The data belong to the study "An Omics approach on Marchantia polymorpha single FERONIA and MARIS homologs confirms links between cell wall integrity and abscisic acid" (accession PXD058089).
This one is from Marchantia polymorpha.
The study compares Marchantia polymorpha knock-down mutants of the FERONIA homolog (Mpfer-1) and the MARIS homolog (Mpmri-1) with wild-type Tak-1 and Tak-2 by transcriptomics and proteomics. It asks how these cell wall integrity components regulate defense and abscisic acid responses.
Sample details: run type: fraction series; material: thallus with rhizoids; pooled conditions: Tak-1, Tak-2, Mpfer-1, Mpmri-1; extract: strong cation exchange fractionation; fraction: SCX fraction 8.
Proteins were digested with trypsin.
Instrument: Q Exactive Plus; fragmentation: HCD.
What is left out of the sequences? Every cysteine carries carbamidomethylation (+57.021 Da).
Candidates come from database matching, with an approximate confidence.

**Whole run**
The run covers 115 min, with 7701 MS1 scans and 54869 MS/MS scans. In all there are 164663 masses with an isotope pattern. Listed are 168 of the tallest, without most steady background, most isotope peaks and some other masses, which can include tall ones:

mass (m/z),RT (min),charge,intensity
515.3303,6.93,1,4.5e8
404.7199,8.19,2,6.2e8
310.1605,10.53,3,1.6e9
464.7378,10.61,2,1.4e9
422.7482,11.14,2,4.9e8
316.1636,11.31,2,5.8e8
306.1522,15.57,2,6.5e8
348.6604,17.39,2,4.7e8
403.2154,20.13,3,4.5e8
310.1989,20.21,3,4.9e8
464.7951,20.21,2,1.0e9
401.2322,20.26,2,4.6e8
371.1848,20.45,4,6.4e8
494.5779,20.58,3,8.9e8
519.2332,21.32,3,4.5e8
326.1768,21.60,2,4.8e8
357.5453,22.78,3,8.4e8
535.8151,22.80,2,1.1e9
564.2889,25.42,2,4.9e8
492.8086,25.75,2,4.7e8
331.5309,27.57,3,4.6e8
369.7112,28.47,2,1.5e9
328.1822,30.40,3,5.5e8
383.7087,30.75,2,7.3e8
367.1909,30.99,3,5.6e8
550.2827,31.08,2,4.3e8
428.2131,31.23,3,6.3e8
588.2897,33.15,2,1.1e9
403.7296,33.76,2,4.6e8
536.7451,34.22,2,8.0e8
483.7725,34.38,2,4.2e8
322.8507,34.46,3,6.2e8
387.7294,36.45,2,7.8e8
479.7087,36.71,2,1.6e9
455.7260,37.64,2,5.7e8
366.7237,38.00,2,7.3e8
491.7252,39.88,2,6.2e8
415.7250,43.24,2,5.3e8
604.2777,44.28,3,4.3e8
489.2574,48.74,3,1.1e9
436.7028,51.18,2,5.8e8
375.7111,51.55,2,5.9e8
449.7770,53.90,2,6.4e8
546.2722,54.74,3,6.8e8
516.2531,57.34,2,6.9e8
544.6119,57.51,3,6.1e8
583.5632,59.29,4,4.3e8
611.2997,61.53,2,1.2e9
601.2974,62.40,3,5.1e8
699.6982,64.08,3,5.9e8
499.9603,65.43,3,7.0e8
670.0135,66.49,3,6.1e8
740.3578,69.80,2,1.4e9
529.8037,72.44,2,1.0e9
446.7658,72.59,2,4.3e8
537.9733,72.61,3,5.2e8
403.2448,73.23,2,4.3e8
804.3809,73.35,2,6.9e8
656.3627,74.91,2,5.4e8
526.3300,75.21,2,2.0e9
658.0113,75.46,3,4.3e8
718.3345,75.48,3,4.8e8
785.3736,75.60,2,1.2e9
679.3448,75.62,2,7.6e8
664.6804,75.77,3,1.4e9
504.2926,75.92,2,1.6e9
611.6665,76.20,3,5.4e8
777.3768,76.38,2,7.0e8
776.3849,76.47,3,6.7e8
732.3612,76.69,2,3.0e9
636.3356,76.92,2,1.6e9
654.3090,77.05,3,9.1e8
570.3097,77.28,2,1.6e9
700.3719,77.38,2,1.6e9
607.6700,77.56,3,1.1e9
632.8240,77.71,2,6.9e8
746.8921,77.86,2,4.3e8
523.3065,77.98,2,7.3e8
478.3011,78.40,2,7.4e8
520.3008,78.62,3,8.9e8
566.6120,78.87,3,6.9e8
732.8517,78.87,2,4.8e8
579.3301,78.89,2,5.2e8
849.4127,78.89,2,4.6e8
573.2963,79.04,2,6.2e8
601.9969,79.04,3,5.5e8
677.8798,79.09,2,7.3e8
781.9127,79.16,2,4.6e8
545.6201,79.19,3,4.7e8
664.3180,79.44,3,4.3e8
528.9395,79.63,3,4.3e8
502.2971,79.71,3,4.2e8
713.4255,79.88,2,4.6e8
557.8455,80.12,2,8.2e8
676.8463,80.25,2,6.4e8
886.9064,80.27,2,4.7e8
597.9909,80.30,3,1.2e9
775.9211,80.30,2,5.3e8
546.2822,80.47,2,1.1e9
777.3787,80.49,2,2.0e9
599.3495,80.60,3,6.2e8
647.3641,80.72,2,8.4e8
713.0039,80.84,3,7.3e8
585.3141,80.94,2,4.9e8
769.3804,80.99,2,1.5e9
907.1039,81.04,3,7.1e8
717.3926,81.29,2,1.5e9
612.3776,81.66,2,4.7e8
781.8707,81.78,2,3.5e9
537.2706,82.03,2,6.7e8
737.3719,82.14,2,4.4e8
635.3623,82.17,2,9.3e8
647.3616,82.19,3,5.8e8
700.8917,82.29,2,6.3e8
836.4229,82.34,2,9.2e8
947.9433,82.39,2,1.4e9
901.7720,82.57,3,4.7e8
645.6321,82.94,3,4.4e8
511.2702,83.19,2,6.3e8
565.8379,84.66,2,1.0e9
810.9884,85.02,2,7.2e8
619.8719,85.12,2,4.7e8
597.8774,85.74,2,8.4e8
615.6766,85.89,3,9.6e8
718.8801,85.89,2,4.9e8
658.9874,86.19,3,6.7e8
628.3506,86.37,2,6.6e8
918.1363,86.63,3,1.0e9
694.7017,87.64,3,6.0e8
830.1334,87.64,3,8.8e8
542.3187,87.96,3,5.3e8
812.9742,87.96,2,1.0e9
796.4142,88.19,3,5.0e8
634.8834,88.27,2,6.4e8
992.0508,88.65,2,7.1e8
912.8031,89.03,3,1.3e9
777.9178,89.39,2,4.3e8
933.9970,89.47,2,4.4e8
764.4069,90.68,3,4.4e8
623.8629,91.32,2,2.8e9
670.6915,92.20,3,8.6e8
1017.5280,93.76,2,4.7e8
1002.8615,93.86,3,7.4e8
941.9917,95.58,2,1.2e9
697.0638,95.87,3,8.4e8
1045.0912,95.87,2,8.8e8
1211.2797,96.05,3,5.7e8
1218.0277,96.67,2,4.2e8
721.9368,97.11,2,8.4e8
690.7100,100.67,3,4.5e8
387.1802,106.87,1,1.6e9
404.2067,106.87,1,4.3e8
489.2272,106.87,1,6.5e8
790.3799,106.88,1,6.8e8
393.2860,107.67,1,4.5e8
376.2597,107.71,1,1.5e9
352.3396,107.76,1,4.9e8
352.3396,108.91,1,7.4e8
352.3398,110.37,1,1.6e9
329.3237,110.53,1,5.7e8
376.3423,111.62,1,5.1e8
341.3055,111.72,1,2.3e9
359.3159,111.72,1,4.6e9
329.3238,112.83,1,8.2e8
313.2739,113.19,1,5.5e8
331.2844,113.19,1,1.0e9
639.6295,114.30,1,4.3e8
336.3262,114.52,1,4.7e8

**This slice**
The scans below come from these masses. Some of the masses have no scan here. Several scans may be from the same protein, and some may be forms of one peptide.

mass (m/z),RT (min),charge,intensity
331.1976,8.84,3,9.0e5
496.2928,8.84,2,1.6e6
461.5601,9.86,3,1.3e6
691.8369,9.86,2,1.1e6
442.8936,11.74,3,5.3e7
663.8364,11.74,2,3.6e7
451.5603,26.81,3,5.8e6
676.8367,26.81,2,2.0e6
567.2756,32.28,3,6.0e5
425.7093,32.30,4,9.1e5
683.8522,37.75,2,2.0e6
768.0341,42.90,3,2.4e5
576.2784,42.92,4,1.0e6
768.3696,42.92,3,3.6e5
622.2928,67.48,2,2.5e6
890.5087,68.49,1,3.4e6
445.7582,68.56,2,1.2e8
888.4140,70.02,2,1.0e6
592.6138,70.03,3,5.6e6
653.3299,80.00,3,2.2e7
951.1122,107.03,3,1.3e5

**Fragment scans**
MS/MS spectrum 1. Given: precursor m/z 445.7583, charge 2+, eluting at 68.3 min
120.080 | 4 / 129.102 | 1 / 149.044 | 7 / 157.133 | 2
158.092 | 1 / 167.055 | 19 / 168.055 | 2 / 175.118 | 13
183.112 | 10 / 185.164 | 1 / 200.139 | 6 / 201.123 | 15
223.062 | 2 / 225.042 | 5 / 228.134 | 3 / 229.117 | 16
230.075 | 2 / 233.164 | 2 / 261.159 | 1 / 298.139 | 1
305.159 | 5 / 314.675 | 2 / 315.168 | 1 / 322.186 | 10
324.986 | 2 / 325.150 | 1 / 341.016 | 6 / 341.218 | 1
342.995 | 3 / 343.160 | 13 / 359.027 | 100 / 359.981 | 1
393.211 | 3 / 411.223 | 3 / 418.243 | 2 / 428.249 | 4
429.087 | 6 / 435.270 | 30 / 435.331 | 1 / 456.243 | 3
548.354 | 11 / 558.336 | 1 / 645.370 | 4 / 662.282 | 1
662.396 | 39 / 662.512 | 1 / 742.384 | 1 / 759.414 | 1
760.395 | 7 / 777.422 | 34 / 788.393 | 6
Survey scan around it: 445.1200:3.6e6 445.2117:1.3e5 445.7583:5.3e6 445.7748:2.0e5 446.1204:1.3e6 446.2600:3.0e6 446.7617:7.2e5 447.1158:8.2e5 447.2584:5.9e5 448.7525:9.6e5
Assigned peaks: 175.12 = y_1; 322.19 = y_2; 435.27 = y_3; 548.35 = y_4; 662.40 = y_5; 777.42 = y_6; 229.12 = b_2; 343.16 = b_3; 456.24 = b_4; 158.09 = y_1-NH3; 305.16 = y_2-NH3; 418.24 = y_3-NH3; 645.37 = y_5-NH3; 759.41 = y_6-H2O; 760.40 = y_6-NH3; 325.15 = b_3-H2O; 201.12 = a_2; 315.17 = a_3; 428.25 = a_4; 200.14 = int NI-CO; 228.13 = int NI; 230.08 = int DN; 233.16 = int IF-CO; 261.16 = int IF; 341.22 = int NII; 120.08 = F immonium
First choice: LDNIIFR (0.99)
Protein: Small ribosomal subunit protein uS4c (rps4, P06358)

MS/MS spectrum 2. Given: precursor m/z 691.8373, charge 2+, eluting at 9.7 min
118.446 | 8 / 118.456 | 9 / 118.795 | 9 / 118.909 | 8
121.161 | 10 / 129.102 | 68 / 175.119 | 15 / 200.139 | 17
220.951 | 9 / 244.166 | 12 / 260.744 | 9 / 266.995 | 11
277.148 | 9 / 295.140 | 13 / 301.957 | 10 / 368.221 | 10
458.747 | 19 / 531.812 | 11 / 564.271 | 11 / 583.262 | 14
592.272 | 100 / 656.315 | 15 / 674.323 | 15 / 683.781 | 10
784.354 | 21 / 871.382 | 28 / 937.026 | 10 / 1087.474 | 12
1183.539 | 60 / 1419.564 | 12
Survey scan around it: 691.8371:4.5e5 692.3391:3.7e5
Assigned peaks: 175.12 = y_1; 564.27 = y_6; 784.35 = y_8; 871.38 = y_9; 1183.54 = y_12; 592.27 = y_12++; 656.32 = y_13++; 200.14 = b_2; 583.26 = y_12-H2O++
First choice: AKPSQSGYSSASGR (0.90)
Protein: t-SNARE coiled-coil homology domain-containing protein (Mp_7g06700, A0AAF6BWV0)

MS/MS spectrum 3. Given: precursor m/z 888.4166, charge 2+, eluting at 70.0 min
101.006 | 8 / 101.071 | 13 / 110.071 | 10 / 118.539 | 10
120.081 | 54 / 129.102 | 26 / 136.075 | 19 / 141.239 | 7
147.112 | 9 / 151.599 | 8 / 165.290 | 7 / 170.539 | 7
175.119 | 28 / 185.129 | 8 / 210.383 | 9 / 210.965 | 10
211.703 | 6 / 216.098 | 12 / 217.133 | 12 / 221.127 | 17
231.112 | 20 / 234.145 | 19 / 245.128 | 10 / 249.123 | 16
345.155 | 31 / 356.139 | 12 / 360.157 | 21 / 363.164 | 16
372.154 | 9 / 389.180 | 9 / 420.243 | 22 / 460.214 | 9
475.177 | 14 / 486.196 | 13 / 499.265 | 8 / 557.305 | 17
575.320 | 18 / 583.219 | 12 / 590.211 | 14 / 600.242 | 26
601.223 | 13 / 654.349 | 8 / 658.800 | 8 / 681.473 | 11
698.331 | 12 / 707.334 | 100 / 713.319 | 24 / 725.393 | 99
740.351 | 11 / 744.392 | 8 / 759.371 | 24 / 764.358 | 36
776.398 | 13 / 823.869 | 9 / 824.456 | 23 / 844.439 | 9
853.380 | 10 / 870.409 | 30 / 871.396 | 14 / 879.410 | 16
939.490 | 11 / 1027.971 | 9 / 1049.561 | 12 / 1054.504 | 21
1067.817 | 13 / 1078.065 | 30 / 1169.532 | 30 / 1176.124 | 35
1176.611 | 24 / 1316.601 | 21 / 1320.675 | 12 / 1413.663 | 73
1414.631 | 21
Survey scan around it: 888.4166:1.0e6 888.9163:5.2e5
Assigned peaks: 147.11 = y_1; 234.15 = y_2; 420.24 = y_4; 557.31 = y_5; 725.39 = y_7; 824.46 = y_8; 939.49 = y_9; 1054.50 = y_10; 1169.53 = y_11; 1316.60 = y_12; 658.80 = y_12++; 1413.66 = y_13; 707.33 = y_13++; 764.36 = y_14++; 249.12 = b_2; 363.16 = b_3; 460.21 = b_4; 129.10 = y_1-H2O; 698.33 = y_13-H2O++; 231.11 = b_2-H2O; 345.16 = b_3-H2O; 713.32 = b_13-H2O++; 221.13 = a_2; 879.41 = precursor-H2O++; 216.10 = int TN; 217.13 = int PF-CO; 245.13 = int PF; 475.18 = int PFDD; 590.21 = int PFDDD; 110.07 = H immonium; 120.08 = F immonium
First choice: FTNPFDDDVPAHSVSK (0.99)
Protein: t-SNARE coiled-coil homology domain-containing protein (Mp_7g06700, A0AAF6BWV0)

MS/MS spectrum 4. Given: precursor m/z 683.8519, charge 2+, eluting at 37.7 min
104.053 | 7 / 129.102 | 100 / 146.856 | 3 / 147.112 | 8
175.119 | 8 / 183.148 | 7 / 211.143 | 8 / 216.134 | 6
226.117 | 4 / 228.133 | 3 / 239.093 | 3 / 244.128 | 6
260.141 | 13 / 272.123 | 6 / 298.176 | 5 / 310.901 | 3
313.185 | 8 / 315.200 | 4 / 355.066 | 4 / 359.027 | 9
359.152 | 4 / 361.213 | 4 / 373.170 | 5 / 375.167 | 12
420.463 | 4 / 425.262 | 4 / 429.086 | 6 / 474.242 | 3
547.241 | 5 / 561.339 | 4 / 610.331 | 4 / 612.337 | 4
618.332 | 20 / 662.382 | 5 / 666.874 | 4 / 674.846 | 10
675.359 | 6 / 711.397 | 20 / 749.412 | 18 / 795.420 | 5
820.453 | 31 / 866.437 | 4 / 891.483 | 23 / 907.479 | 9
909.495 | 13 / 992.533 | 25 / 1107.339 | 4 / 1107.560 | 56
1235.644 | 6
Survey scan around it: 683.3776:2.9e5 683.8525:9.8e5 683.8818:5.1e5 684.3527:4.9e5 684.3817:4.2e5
Assigned peaks: 175.12 = y_1; 361.21 = y_3; 561.34 = y_5; 662.38 = y_6; 749.41 = y_7; 820.45 = y_8; 891.48 = y_9; 992.53 = y_10; 1107.56 = y_11; 1235.64 = y_12; 618.33 = y_12++; 260.14 = b_2; 375.17 = b_3; 674.85 = precursor-H2O++; 216.13 = int KD-CO; 244.13 = int KD; 359.15 = int DTAA; 104.05 = M immonium
First choice: MKDTAASTLSSVR (0.99)
Protein: t-SNARE coiled-coil homology domain-containing protein (Mp_7g06700, A0AAF6BWV0)

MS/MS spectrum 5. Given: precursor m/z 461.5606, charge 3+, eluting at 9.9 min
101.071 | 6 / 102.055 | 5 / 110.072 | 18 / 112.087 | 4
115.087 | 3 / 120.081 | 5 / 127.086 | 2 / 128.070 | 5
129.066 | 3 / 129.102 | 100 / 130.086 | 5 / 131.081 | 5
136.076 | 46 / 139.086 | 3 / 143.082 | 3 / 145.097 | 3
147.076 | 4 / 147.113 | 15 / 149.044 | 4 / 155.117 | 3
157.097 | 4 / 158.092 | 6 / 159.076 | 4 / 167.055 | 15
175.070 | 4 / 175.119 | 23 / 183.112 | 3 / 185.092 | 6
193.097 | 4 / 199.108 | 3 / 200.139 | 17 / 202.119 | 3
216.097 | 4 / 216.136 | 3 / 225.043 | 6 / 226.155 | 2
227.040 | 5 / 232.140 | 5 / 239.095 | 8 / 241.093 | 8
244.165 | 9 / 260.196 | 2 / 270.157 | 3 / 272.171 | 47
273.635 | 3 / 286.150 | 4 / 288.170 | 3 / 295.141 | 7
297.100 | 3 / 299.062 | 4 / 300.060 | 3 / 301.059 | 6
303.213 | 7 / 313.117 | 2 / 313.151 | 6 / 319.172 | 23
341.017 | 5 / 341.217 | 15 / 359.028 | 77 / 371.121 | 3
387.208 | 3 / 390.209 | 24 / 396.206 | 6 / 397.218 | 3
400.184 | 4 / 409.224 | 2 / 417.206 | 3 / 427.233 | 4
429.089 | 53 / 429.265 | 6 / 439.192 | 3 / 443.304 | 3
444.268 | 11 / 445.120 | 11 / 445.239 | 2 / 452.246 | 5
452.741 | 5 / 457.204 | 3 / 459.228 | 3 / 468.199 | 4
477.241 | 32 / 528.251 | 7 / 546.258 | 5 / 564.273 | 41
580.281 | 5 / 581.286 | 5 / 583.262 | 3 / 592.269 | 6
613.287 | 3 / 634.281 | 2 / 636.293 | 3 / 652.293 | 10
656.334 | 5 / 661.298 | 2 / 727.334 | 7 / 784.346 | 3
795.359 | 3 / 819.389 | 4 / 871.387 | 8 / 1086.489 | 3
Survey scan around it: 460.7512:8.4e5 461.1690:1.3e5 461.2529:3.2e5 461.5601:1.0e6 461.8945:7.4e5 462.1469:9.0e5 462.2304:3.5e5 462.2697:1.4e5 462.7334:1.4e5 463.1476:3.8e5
Same neutral mass as scan 2, in a different charge state and at about the same time. The peaks in common include that scan's b_2, y_1, y_6, y_9 and y_12++.
Assigned peaks: 175.12 = y_1; 232.14 = y_2; 319.17 = y_3; 390.21 = y_4; 477.24 = y_5; 564.27 = y_6; 727.33 = y_7; 871.39 = y_9; 1086.49 = y_11; 592.27 = y_12++; 200.14 = b_2; 656.33 = b_7; 158.09 = y_1-NH3; 459.23 = y_5-H2O; 546.26 = y_6-H2O; 273.64 = y_6-H2O++; 583.26 = y_12-H2O++; 183.11 = b_2-NH3; 216.10 = int ASG; 295.14 = int PSQ-H2O; 313.15 = int PSQ; 400.18 = int PSQS; 457.20 = int PSQSG; 101.07 = Q immonium; 112.09 = R-NH3 immonium; 136.08 = Y immonium
First choice: AKPSQSGYSSASGR (0.99)
Protein: t-SNARE coiled-coil homology domain-containing protein (Mp_7g06700, A0AAF6BWV0)

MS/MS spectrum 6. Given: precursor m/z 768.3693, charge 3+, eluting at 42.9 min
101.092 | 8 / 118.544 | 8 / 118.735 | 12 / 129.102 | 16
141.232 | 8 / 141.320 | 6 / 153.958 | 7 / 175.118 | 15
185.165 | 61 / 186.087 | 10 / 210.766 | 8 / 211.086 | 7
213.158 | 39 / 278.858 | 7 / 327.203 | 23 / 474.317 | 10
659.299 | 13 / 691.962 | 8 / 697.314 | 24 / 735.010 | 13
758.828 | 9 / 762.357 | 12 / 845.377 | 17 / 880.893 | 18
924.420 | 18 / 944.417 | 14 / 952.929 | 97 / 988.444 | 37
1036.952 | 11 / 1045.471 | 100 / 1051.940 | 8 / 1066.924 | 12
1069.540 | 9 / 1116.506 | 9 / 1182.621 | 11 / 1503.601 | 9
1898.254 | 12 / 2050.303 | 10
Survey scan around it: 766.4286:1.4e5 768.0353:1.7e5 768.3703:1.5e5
Assigned peaks: 175.12 = y_1; 845.38 = y_14++; 880.89 = y_15++; 924.42 = y_16++; 952.93 = y_17++; 988.44 = y_18++; 659.30 = y_18+++; 1045.47 = y_19++; 697.31 = y_19+++; 735.01 = y_20+++; 213.16 = b_2; 327.20 = b_3; 944.42 = y_17-NH3++; 1036.95 = y_19-NH3++; 185.17 = a_2; 762.36 = precursor-NH3+++; 186.09 = int NA
First choice: VLNAGSASTHEEEEETSSLRR as its M+1 isotope (0.90)
Protein: Uncharacterized protein (AXG93_1154s1890, A0A176WT61)

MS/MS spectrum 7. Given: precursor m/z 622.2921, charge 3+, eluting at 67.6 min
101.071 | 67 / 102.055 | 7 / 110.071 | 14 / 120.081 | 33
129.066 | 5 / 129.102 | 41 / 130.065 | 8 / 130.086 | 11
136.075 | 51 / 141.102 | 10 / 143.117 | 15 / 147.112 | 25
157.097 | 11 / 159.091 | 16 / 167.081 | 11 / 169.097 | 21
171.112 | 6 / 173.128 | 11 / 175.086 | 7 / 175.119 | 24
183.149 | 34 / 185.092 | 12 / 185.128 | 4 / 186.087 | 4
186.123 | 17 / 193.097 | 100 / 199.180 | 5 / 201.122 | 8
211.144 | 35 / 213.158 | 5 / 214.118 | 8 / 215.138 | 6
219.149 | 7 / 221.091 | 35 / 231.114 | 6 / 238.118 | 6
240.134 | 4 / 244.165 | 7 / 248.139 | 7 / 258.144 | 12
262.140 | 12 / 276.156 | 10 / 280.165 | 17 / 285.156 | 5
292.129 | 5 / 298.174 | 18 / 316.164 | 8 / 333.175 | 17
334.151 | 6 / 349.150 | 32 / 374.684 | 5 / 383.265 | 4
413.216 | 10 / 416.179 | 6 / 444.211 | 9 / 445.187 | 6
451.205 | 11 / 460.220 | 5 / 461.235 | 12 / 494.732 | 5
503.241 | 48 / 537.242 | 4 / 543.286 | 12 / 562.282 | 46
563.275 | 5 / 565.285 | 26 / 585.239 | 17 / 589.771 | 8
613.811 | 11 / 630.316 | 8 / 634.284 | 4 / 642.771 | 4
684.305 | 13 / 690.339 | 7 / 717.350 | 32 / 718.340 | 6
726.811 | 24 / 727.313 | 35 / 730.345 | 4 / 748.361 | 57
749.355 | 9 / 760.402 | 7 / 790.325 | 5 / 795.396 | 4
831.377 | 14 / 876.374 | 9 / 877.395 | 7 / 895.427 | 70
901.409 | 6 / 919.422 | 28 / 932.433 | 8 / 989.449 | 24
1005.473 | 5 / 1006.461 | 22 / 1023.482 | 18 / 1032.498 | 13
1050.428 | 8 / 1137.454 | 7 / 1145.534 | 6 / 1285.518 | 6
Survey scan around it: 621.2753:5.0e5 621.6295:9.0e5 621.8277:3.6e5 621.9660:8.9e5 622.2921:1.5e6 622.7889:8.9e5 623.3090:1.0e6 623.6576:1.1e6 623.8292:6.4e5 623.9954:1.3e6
Assigned peaks: 147.11 = y_1; 276.16 = y_2; 876.37 = y_8; 1050.43 = y_10; 1137.45 = y_11; 642.77 = y_12++; 726.81 = y_14++; 211.14 = b_2; 298.17 = b_3; 129.10 = y_1-H2O; 130.09 = y_1-NH3; 258.14 = y_2-H2O; 684.31 = y_6-H2O; 280.17 = b_3-H2O; 183.15 = a_2; 102.06 = E immonium; 110.07 = H immonium; 120.08 = F immonium; 727.31 = y_14++ M+1
First choice: LPSLPAFSSSSSSHSDEK as its M+2 isotope (0.90)
Protein: t-SNARE coiled-coil homology domain-containing protein (Mp_7g06700, A0AAF6BWV0)

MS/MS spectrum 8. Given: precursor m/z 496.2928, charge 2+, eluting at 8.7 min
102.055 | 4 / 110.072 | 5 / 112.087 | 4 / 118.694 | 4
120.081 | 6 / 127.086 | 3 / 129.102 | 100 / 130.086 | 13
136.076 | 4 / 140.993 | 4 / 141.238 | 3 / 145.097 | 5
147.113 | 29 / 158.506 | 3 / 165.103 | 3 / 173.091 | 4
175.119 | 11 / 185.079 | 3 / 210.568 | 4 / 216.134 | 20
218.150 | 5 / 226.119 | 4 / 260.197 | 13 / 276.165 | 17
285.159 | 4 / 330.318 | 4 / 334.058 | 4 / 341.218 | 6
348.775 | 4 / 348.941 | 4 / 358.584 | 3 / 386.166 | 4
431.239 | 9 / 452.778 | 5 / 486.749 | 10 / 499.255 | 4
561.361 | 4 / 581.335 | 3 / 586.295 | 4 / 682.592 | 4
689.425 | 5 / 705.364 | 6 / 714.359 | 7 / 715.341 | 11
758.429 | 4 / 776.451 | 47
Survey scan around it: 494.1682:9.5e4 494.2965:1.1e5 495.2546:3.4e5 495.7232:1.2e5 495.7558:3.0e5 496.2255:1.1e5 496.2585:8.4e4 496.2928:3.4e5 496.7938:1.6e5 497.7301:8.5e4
Assigned peaks: 147.11 = y_1; 260.20 = y_2; 561.36 = y_5; 689.43 = y_6; 776.45 = y_7; 452.78 = y_8++; 216.13 = b_2; 129.10 = y_1-H2O; 130.09 = y_1-NH3; 285.16 = b_3-H2O
First choice: SKSQSTIIK (0.95)
Protein: a variant or close relative of Small ribosomal subunit protein uS4c (rps4, P06358)

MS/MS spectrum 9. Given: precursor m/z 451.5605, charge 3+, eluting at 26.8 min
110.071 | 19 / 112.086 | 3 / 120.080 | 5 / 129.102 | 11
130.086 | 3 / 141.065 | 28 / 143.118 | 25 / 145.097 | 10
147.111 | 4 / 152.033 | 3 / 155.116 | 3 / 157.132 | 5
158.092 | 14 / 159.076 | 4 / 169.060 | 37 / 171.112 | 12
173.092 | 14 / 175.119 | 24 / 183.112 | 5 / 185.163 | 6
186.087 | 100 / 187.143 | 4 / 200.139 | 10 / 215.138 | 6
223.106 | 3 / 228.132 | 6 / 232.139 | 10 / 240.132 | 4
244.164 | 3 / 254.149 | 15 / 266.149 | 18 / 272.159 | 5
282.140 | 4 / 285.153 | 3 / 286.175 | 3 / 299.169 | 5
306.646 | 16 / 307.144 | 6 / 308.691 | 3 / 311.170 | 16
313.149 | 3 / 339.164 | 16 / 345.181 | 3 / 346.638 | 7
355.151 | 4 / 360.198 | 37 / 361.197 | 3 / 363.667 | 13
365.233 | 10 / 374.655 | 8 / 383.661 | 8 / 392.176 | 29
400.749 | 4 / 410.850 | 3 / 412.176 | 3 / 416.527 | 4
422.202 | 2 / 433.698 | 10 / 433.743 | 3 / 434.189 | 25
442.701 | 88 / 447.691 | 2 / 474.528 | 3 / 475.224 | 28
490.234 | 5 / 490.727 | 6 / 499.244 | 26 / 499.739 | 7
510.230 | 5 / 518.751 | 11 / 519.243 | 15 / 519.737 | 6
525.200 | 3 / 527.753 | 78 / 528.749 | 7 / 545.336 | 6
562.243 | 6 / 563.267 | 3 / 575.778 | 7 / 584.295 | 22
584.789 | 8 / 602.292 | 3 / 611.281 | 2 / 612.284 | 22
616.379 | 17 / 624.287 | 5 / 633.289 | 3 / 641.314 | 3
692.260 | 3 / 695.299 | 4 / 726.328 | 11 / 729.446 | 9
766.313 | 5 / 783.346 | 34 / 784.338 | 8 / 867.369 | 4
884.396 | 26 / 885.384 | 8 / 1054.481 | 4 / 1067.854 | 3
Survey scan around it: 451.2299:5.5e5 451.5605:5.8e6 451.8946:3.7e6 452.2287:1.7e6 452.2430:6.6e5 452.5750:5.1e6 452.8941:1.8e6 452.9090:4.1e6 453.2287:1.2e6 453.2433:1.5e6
Assigned peaks: 175.12 = y_1; 232.14 = y_2; 360.20 = y_3; 475.22 = y_4; 612.28 = y_5; 306.65 = y_5++; 726.33 = y_6; 363.67 = y_6++; 783.35 = y_7; 392.18 = y_7++; 884.40 = y_8; 442.70 = y_8++; 499.24 = y_9++; 527.75 = y_10++; 584.30 = y_11++; 641.31 = y_12++; 186.09 = b_2; 299.17 = b_3; 355.15 = y_6-NH3++; 766.31 = y_7-NH3; 383.66 = y_7-NH3++; 867.37 = y_8-NH3; 433.70 = y_8-H2O++; 434.19 = y_8-NH3++; 490.23 = y_9-H2O++; 490.73 = y_9-NH3++; 518.75 = y_10-H2O++; 519.24 = y_10-NH3++; 575.78 = y_11-NH3++; 169.06 = b_2-NH3; 339.16 = b_4-NH3; 158.09 = a_2; 141.07 = int TG-H2O; 143.12 = int LG-CO; 159.08 = int TG; 171.11 = int LG; 187.14 = int LT-CO; 200.14 = int NL-CO; 215.14 = int LT; 228.13 = int NL; 254.15 = int GLT-H2O; 272.16 = int GLT; 285.15 = int NLG; 110.07 = H immonium; 112.09 = R-NH3 immonium
First choice: ANLGLTGNHDQGR (0.99)
Protein: t-SNARE coiled-coil homology domain-containing protein (Mp_7g06700, A0AAF6BWV0)

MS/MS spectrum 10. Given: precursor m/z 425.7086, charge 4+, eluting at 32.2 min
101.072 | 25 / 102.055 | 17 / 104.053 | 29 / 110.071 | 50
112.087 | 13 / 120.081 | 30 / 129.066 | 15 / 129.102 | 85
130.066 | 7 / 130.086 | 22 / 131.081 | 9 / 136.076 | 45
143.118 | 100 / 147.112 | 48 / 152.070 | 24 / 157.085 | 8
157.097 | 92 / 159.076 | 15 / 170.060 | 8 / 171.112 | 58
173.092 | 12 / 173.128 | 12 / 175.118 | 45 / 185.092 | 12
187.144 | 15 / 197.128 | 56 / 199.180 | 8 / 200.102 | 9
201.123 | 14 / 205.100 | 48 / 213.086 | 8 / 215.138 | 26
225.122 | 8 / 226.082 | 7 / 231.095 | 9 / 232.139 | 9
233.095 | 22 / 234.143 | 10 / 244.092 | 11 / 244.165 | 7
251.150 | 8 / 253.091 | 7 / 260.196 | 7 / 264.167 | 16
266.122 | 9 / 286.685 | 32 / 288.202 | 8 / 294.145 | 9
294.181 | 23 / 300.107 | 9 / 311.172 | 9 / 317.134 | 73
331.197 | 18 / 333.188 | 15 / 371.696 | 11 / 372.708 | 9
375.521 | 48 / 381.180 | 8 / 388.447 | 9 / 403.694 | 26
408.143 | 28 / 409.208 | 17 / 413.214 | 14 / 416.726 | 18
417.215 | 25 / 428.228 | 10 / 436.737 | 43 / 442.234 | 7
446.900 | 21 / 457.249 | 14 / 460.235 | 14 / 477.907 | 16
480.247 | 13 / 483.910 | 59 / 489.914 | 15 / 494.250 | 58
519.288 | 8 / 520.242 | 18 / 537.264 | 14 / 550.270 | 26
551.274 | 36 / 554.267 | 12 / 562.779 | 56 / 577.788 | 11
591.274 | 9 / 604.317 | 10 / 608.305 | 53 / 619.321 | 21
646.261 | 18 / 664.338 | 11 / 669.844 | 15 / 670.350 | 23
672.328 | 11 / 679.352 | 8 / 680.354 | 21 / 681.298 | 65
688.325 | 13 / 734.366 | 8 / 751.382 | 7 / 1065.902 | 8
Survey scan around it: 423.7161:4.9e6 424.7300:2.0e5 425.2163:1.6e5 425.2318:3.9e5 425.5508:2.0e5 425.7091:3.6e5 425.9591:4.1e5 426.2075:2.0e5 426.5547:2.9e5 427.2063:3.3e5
Assigned peaks: 175.12 = y_1; 286.69 = y_4++; 372.71 = y_6++; 436.74 = y_7++; 494.25 = y_8++; 562.78 = y_9++; 375.52 = y_9+++; 619.32 = y_10++; 413.21 = y_10+++; 669.84 = y_11++; 446.90 = y_11+++; 734.37 = y_12++; 489.91 = y_12+++; 233.10 = b_2; 428.23 = y_7-NH3++; 554.27 = y_9-NH3++; 205.10 = a_2; 101.07 = Q immonium; 102.06 = E immonium; 104.05 = M immonium; 110.07 = H immonium; 112.09 = R-NH3 immonium; 670.35 = y_11++ M+1
First choice: TMETLHDQGDQIRR (0.99)
Protein: t-SNARE coiled-coil homology domain-containing protein (Mp_7g06700, A0AAF6BWV0)

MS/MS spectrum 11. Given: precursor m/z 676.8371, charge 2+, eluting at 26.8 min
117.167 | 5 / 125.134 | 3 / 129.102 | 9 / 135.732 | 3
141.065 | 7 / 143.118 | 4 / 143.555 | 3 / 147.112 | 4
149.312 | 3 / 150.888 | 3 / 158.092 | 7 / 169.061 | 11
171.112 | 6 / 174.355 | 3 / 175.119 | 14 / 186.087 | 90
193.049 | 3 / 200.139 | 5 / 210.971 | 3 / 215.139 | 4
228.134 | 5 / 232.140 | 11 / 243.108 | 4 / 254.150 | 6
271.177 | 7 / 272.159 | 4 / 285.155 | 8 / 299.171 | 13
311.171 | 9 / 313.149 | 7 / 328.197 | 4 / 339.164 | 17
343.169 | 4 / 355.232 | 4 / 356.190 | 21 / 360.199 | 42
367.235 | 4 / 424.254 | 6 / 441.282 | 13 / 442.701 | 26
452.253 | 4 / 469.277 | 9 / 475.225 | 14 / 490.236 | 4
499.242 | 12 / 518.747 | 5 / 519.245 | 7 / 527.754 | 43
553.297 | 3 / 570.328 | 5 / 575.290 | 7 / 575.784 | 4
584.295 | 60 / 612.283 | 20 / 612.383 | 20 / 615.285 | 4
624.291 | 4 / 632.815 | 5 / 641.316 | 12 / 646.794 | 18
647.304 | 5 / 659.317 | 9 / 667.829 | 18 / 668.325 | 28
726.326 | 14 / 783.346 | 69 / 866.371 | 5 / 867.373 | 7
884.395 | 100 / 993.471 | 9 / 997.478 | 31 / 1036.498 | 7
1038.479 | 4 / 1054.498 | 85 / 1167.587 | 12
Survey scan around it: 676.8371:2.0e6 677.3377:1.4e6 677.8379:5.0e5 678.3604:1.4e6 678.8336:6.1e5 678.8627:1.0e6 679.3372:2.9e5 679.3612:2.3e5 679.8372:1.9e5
Same neutral mass as scan 9, in a different charge state and at about the same time. Recurring here: that scan's y_6, y_7, y_8, y_8++, y_9++, y_10++, y_11++ and y_12++.
Assigned peaks: 175.12 = y_1; 232.14 = y_2; 360.20 = y_3; 475.23 = y_4; 612.28 = y_5; 726.33 = y_6; 783.35 = y_7; 884.40 = y_8; 442.70 = y_8++; 997.48 = y_9; 499.24 = y_9++; 1054.50 = y_10; 527.75 = y_10++; 1167.59 = y_11; 584.30 = y_11++; 641.32 = y_12++; 186.09 = b_2; 299.17 = b_3; 356.19 = b_4; 469.28 = b_5; 570.33 = b_6; 993.47 = b_10; 343.17 = y_3-NH3; 867.37 = y_8-NH3; 490.24 = y_9-H2O++; 1036.50 = y_10-H2O; 518.75 = y_10-H2O++; 519.25 = y_10-NH3++; 575.29 = y_11-H2O++; 575.78 = y_11-NH3++; 169.06 = b_2-NH3; 339.16 = b_4-NH3; 452.25 = b_5-NH3; 553.30 = b_6-NH3; 158.09 = a_2; 271.18 = a_3; 328.20 = a_4; 441.28 = a_5; 667.83 = precursor-H2O++; 668.33 = precursor-NH3++; 143.12 = int LG-CO; 171.11 = int LG; 200.14 = int NL-CO; 215.14 = int LT; 228.13 = int NL; 254.15 = int GLT-H2O; 272.16 = int GLT; 285.16 = int NLG
First choice: ANLGLTGNHDQGR (0.99)
Protein: t-SNARE coiled-coil homology domain-containing protein (Mp_7g06700, A0AAF6BWV0)

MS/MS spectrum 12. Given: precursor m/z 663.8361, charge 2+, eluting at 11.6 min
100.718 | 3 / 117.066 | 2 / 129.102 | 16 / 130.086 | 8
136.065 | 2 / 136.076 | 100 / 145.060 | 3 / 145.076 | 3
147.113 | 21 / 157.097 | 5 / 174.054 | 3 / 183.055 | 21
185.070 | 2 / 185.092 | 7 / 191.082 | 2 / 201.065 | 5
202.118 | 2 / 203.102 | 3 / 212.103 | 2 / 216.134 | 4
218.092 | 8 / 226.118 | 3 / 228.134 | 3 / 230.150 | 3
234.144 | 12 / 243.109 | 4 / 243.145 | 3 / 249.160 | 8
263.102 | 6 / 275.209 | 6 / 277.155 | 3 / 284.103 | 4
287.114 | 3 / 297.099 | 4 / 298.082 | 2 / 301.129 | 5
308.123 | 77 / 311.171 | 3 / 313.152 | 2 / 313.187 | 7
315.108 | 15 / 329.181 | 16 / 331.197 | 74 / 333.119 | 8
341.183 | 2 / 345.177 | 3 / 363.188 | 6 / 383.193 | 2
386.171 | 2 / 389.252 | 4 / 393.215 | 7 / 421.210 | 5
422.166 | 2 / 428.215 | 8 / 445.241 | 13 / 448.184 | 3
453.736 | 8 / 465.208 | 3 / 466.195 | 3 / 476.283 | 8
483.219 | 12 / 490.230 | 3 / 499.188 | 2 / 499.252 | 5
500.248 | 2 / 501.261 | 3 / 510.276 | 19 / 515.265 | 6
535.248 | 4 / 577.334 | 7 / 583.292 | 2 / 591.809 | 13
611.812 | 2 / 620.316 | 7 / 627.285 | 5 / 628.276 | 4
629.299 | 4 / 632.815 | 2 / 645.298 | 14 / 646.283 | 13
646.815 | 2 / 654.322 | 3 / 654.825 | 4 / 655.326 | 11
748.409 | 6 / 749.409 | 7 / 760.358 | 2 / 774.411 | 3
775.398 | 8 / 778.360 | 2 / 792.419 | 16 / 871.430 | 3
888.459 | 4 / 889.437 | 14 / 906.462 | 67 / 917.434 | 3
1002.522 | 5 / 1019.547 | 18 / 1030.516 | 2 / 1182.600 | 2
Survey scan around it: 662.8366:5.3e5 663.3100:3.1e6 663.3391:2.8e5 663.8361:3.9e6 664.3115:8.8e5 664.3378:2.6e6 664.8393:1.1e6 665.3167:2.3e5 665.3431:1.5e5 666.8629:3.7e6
Assigned peaks: 147.11 = y_1; 275.21 = y_2; 389.25 = y_3; 476.28 = y_4; 577.33 = y_5; 792.42 = y_7; 906.46 = y_8; 453.74 = y_8++; 1019.55 = y_9; 510.28 = y_9++; 1182.60 = y_10; 591.81 = y_10++; 620.32 = y_11++; 145.06 = b_2; 308.12 = b_3; 421.21 = b_4; 535.25 = b_5; 129.10 = y_1-H2O; 130.09 = y_1-NH3; 774.41 = y_7-H2O; 775.40 = y_7-NH3; 888.46 = y_8-H2O; 889.44 = y_8-NH3; 1002.52 = y_9-NH3; 583.29 = y_10-NH3++; 611.81 = y_11-NH3++; 645.30 = b_6-H2O; 646.28 = b_6-NH3; 117.07 = a_2; 393.22 = a_4; 654.83 = precursor-H2O++; 655.33 = precursor-NH3++; 228.13 = int IN; 243.11 = int NQ; 243.15 = int NK; 249.16 = int YI-CO; 277.16 = int YI; 136.08 = Y immonium
First choice: SGYINQSTSNKK (0.99)
Protein: Small ribosomal subunit protein uS4c (rps4, P06358)

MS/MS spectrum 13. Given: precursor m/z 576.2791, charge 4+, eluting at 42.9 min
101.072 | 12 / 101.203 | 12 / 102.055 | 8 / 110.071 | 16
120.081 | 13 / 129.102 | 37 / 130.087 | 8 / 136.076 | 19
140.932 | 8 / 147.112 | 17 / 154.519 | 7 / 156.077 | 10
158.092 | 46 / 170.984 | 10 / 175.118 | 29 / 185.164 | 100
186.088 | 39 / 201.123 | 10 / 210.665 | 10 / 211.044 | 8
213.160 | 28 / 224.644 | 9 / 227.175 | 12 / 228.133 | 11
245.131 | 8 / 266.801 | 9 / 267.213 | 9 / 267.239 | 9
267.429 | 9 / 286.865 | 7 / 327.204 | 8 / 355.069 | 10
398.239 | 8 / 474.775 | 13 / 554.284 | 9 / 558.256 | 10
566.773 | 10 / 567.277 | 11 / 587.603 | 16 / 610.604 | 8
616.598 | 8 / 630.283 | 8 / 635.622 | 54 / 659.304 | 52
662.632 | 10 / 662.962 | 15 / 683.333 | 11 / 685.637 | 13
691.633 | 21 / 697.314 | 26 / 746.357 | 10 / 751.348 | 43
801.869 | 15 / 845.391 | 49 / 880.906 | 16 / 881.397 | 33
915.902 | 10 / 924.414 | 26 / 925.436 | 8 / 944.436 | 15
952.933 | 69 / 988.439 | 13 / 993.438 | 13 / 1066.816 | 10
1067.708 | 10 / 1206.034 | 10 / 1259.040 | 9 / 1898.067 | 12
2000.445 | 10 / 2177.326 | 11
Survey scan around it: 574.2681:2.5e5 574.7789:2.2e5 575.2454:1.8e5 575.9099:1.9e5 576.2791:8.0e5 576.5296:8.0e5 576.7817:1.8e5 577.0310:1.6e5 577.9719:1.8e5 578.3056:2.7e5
Assigned peaks: 175.12 = y_1; 751.35 = y_12++; 801.87 = y_13++; 845.39 = y_14++; 880.91 = y_15++; 587.60 = y_15+++; 924.41 = y_16++; 952.93 = y_17++; 635.62 = y_17+++; 988.44 = y_18++; 659.30 = y_18+++; 697.31 = y_19+++; 213.16 = b_2; 327.20 = b_3; 398.24 = b_4; 158.09 = y_1-NH3; 915.90 = y_16-NH3++; 683.33 = b_8-NH3; 185.16 = a_2; 186.09 = int NA; 201.12 = int SL; 228.13 = int LN; 102.06 = E immonium; 110.07 = H immonium
First choice: VLNAGSASTHEEEEETSSLRR (0.90)
Protein: Uncharacterized protein (AXG93_1154s1890, A0A176WT61)

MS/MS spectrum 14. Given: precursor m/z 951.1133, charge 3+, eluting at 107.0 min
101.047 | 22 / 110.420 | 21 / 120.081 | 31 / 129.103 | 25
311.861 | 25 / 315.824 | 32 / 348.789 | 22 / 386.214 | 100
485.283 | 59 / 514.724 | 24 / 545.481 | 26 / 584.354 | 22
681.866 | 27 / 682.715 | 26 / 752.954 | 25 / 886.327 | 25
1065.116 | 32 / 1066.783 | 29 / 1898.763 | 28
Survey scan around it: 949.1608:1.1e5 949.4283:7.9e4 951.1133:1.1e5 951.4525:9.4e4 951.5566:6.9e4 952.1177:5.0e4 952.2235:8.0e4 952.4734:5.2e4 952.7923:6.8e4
Assigned peaks: -
First choice: no peptide assigned

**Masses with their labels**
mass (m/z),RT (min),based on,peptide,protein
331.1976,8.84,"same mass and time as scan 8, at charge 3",SKSQSTIIK,a variant or close relative of rps4
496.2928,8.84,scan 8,SKSQSTIIK,a variant or close relative of rps4
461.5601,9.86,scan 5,AKPSQSGYSSASGR,t-SNARE coiled-coil homology domain-containing protein (A0AAF6BWV0)
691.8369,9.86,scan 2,AKPSQSGYSSASGR,t-SNARE coiled-coil homology domain-containing protein (A0AAF6BWV0)
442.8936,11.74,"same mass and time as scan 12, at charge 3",SGYINQSTSNKK,rps4
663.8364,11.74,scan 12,SGYINQSTSNKK,rps4
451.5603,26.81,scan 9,ANLGLTGNHDQGR,t-SNARE coiled-coil homology domain-containing protein (A0AAF6BWV0)
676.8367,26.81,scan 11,ANLGLTGNHDQGR,t-SNARE coiled-coil homology domain-containing protein (A0AAF6BWV0)
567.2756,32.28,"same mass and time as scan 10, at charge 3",TMETLHDQGDQIRR,t-SNARE coiled-coil homology domain-containing protein (A0AAF6BWV0)
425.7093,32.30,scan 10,TMETLHDQGDQIRR,t-SNARE coiled-coil homology domain-containing protein (A0AAF6BWV0)
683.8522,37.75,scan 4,MKDTAASTLSSVR,t-SNARE coiled-coil homology domain-containing protein (A0AAF6BWV0)
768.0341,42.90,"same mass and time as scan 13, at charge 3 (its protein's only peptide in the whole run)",VLNAGSASTHEEEEETSSLRR,Uncharacterized protein (A0A176WT61) (rests on one peptide)
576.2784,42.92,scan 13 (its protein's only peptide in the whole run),VLNAGSASTHEEEEETSSLRR,Uncharacterized protein (A0A176WT61) (rests on one peptide)
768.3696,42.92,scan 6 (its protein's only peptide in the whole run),VLNAGSASTHEEEEETSSLRR as its M+1 isotope,Uncharacterized protein (A0A176WT61) (rests on one peptide)
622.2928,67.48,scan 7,LPSLPAFSSSSSSHSDEK as its M+2 isotope,t-SNARE coiled-coil homology domain-containing protein (A0AAF6BWV0)
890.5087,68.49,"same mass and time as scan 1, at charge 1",LDNIIFR,rps4
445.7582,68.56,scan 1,LDNIIFR,rps4
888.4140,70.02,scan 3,FTNPFDDDVPAHSVSK,t-SNARE coiled-coil homology domain-containing protein (A0AAF6BWV0)
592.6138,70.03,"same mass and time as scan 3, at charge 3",FTNPFDDDVPAHSVSK,t-SNARE coiled-coil homology domain-containing protein (A0AAF6BWV0)
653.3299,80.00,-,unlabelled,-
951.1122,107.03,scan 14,unlabelled,-

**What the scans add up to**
- Scans 1, 8 and 12: 3 peptides of Small ribosomal subunit protein uS4c (rps4, P06358) or of its close relatives.
- Scans 2, 3, 4, 5, 7, 9, 10 and 11: 6 peptides of t-SNARE coiled-coil homology domain-containing protein (Mp_7g06700, A0AAF6BWV0). These scans cover residues 56-71, 101-114, 180-210, 288-301 and 362-374 of its 455 residues.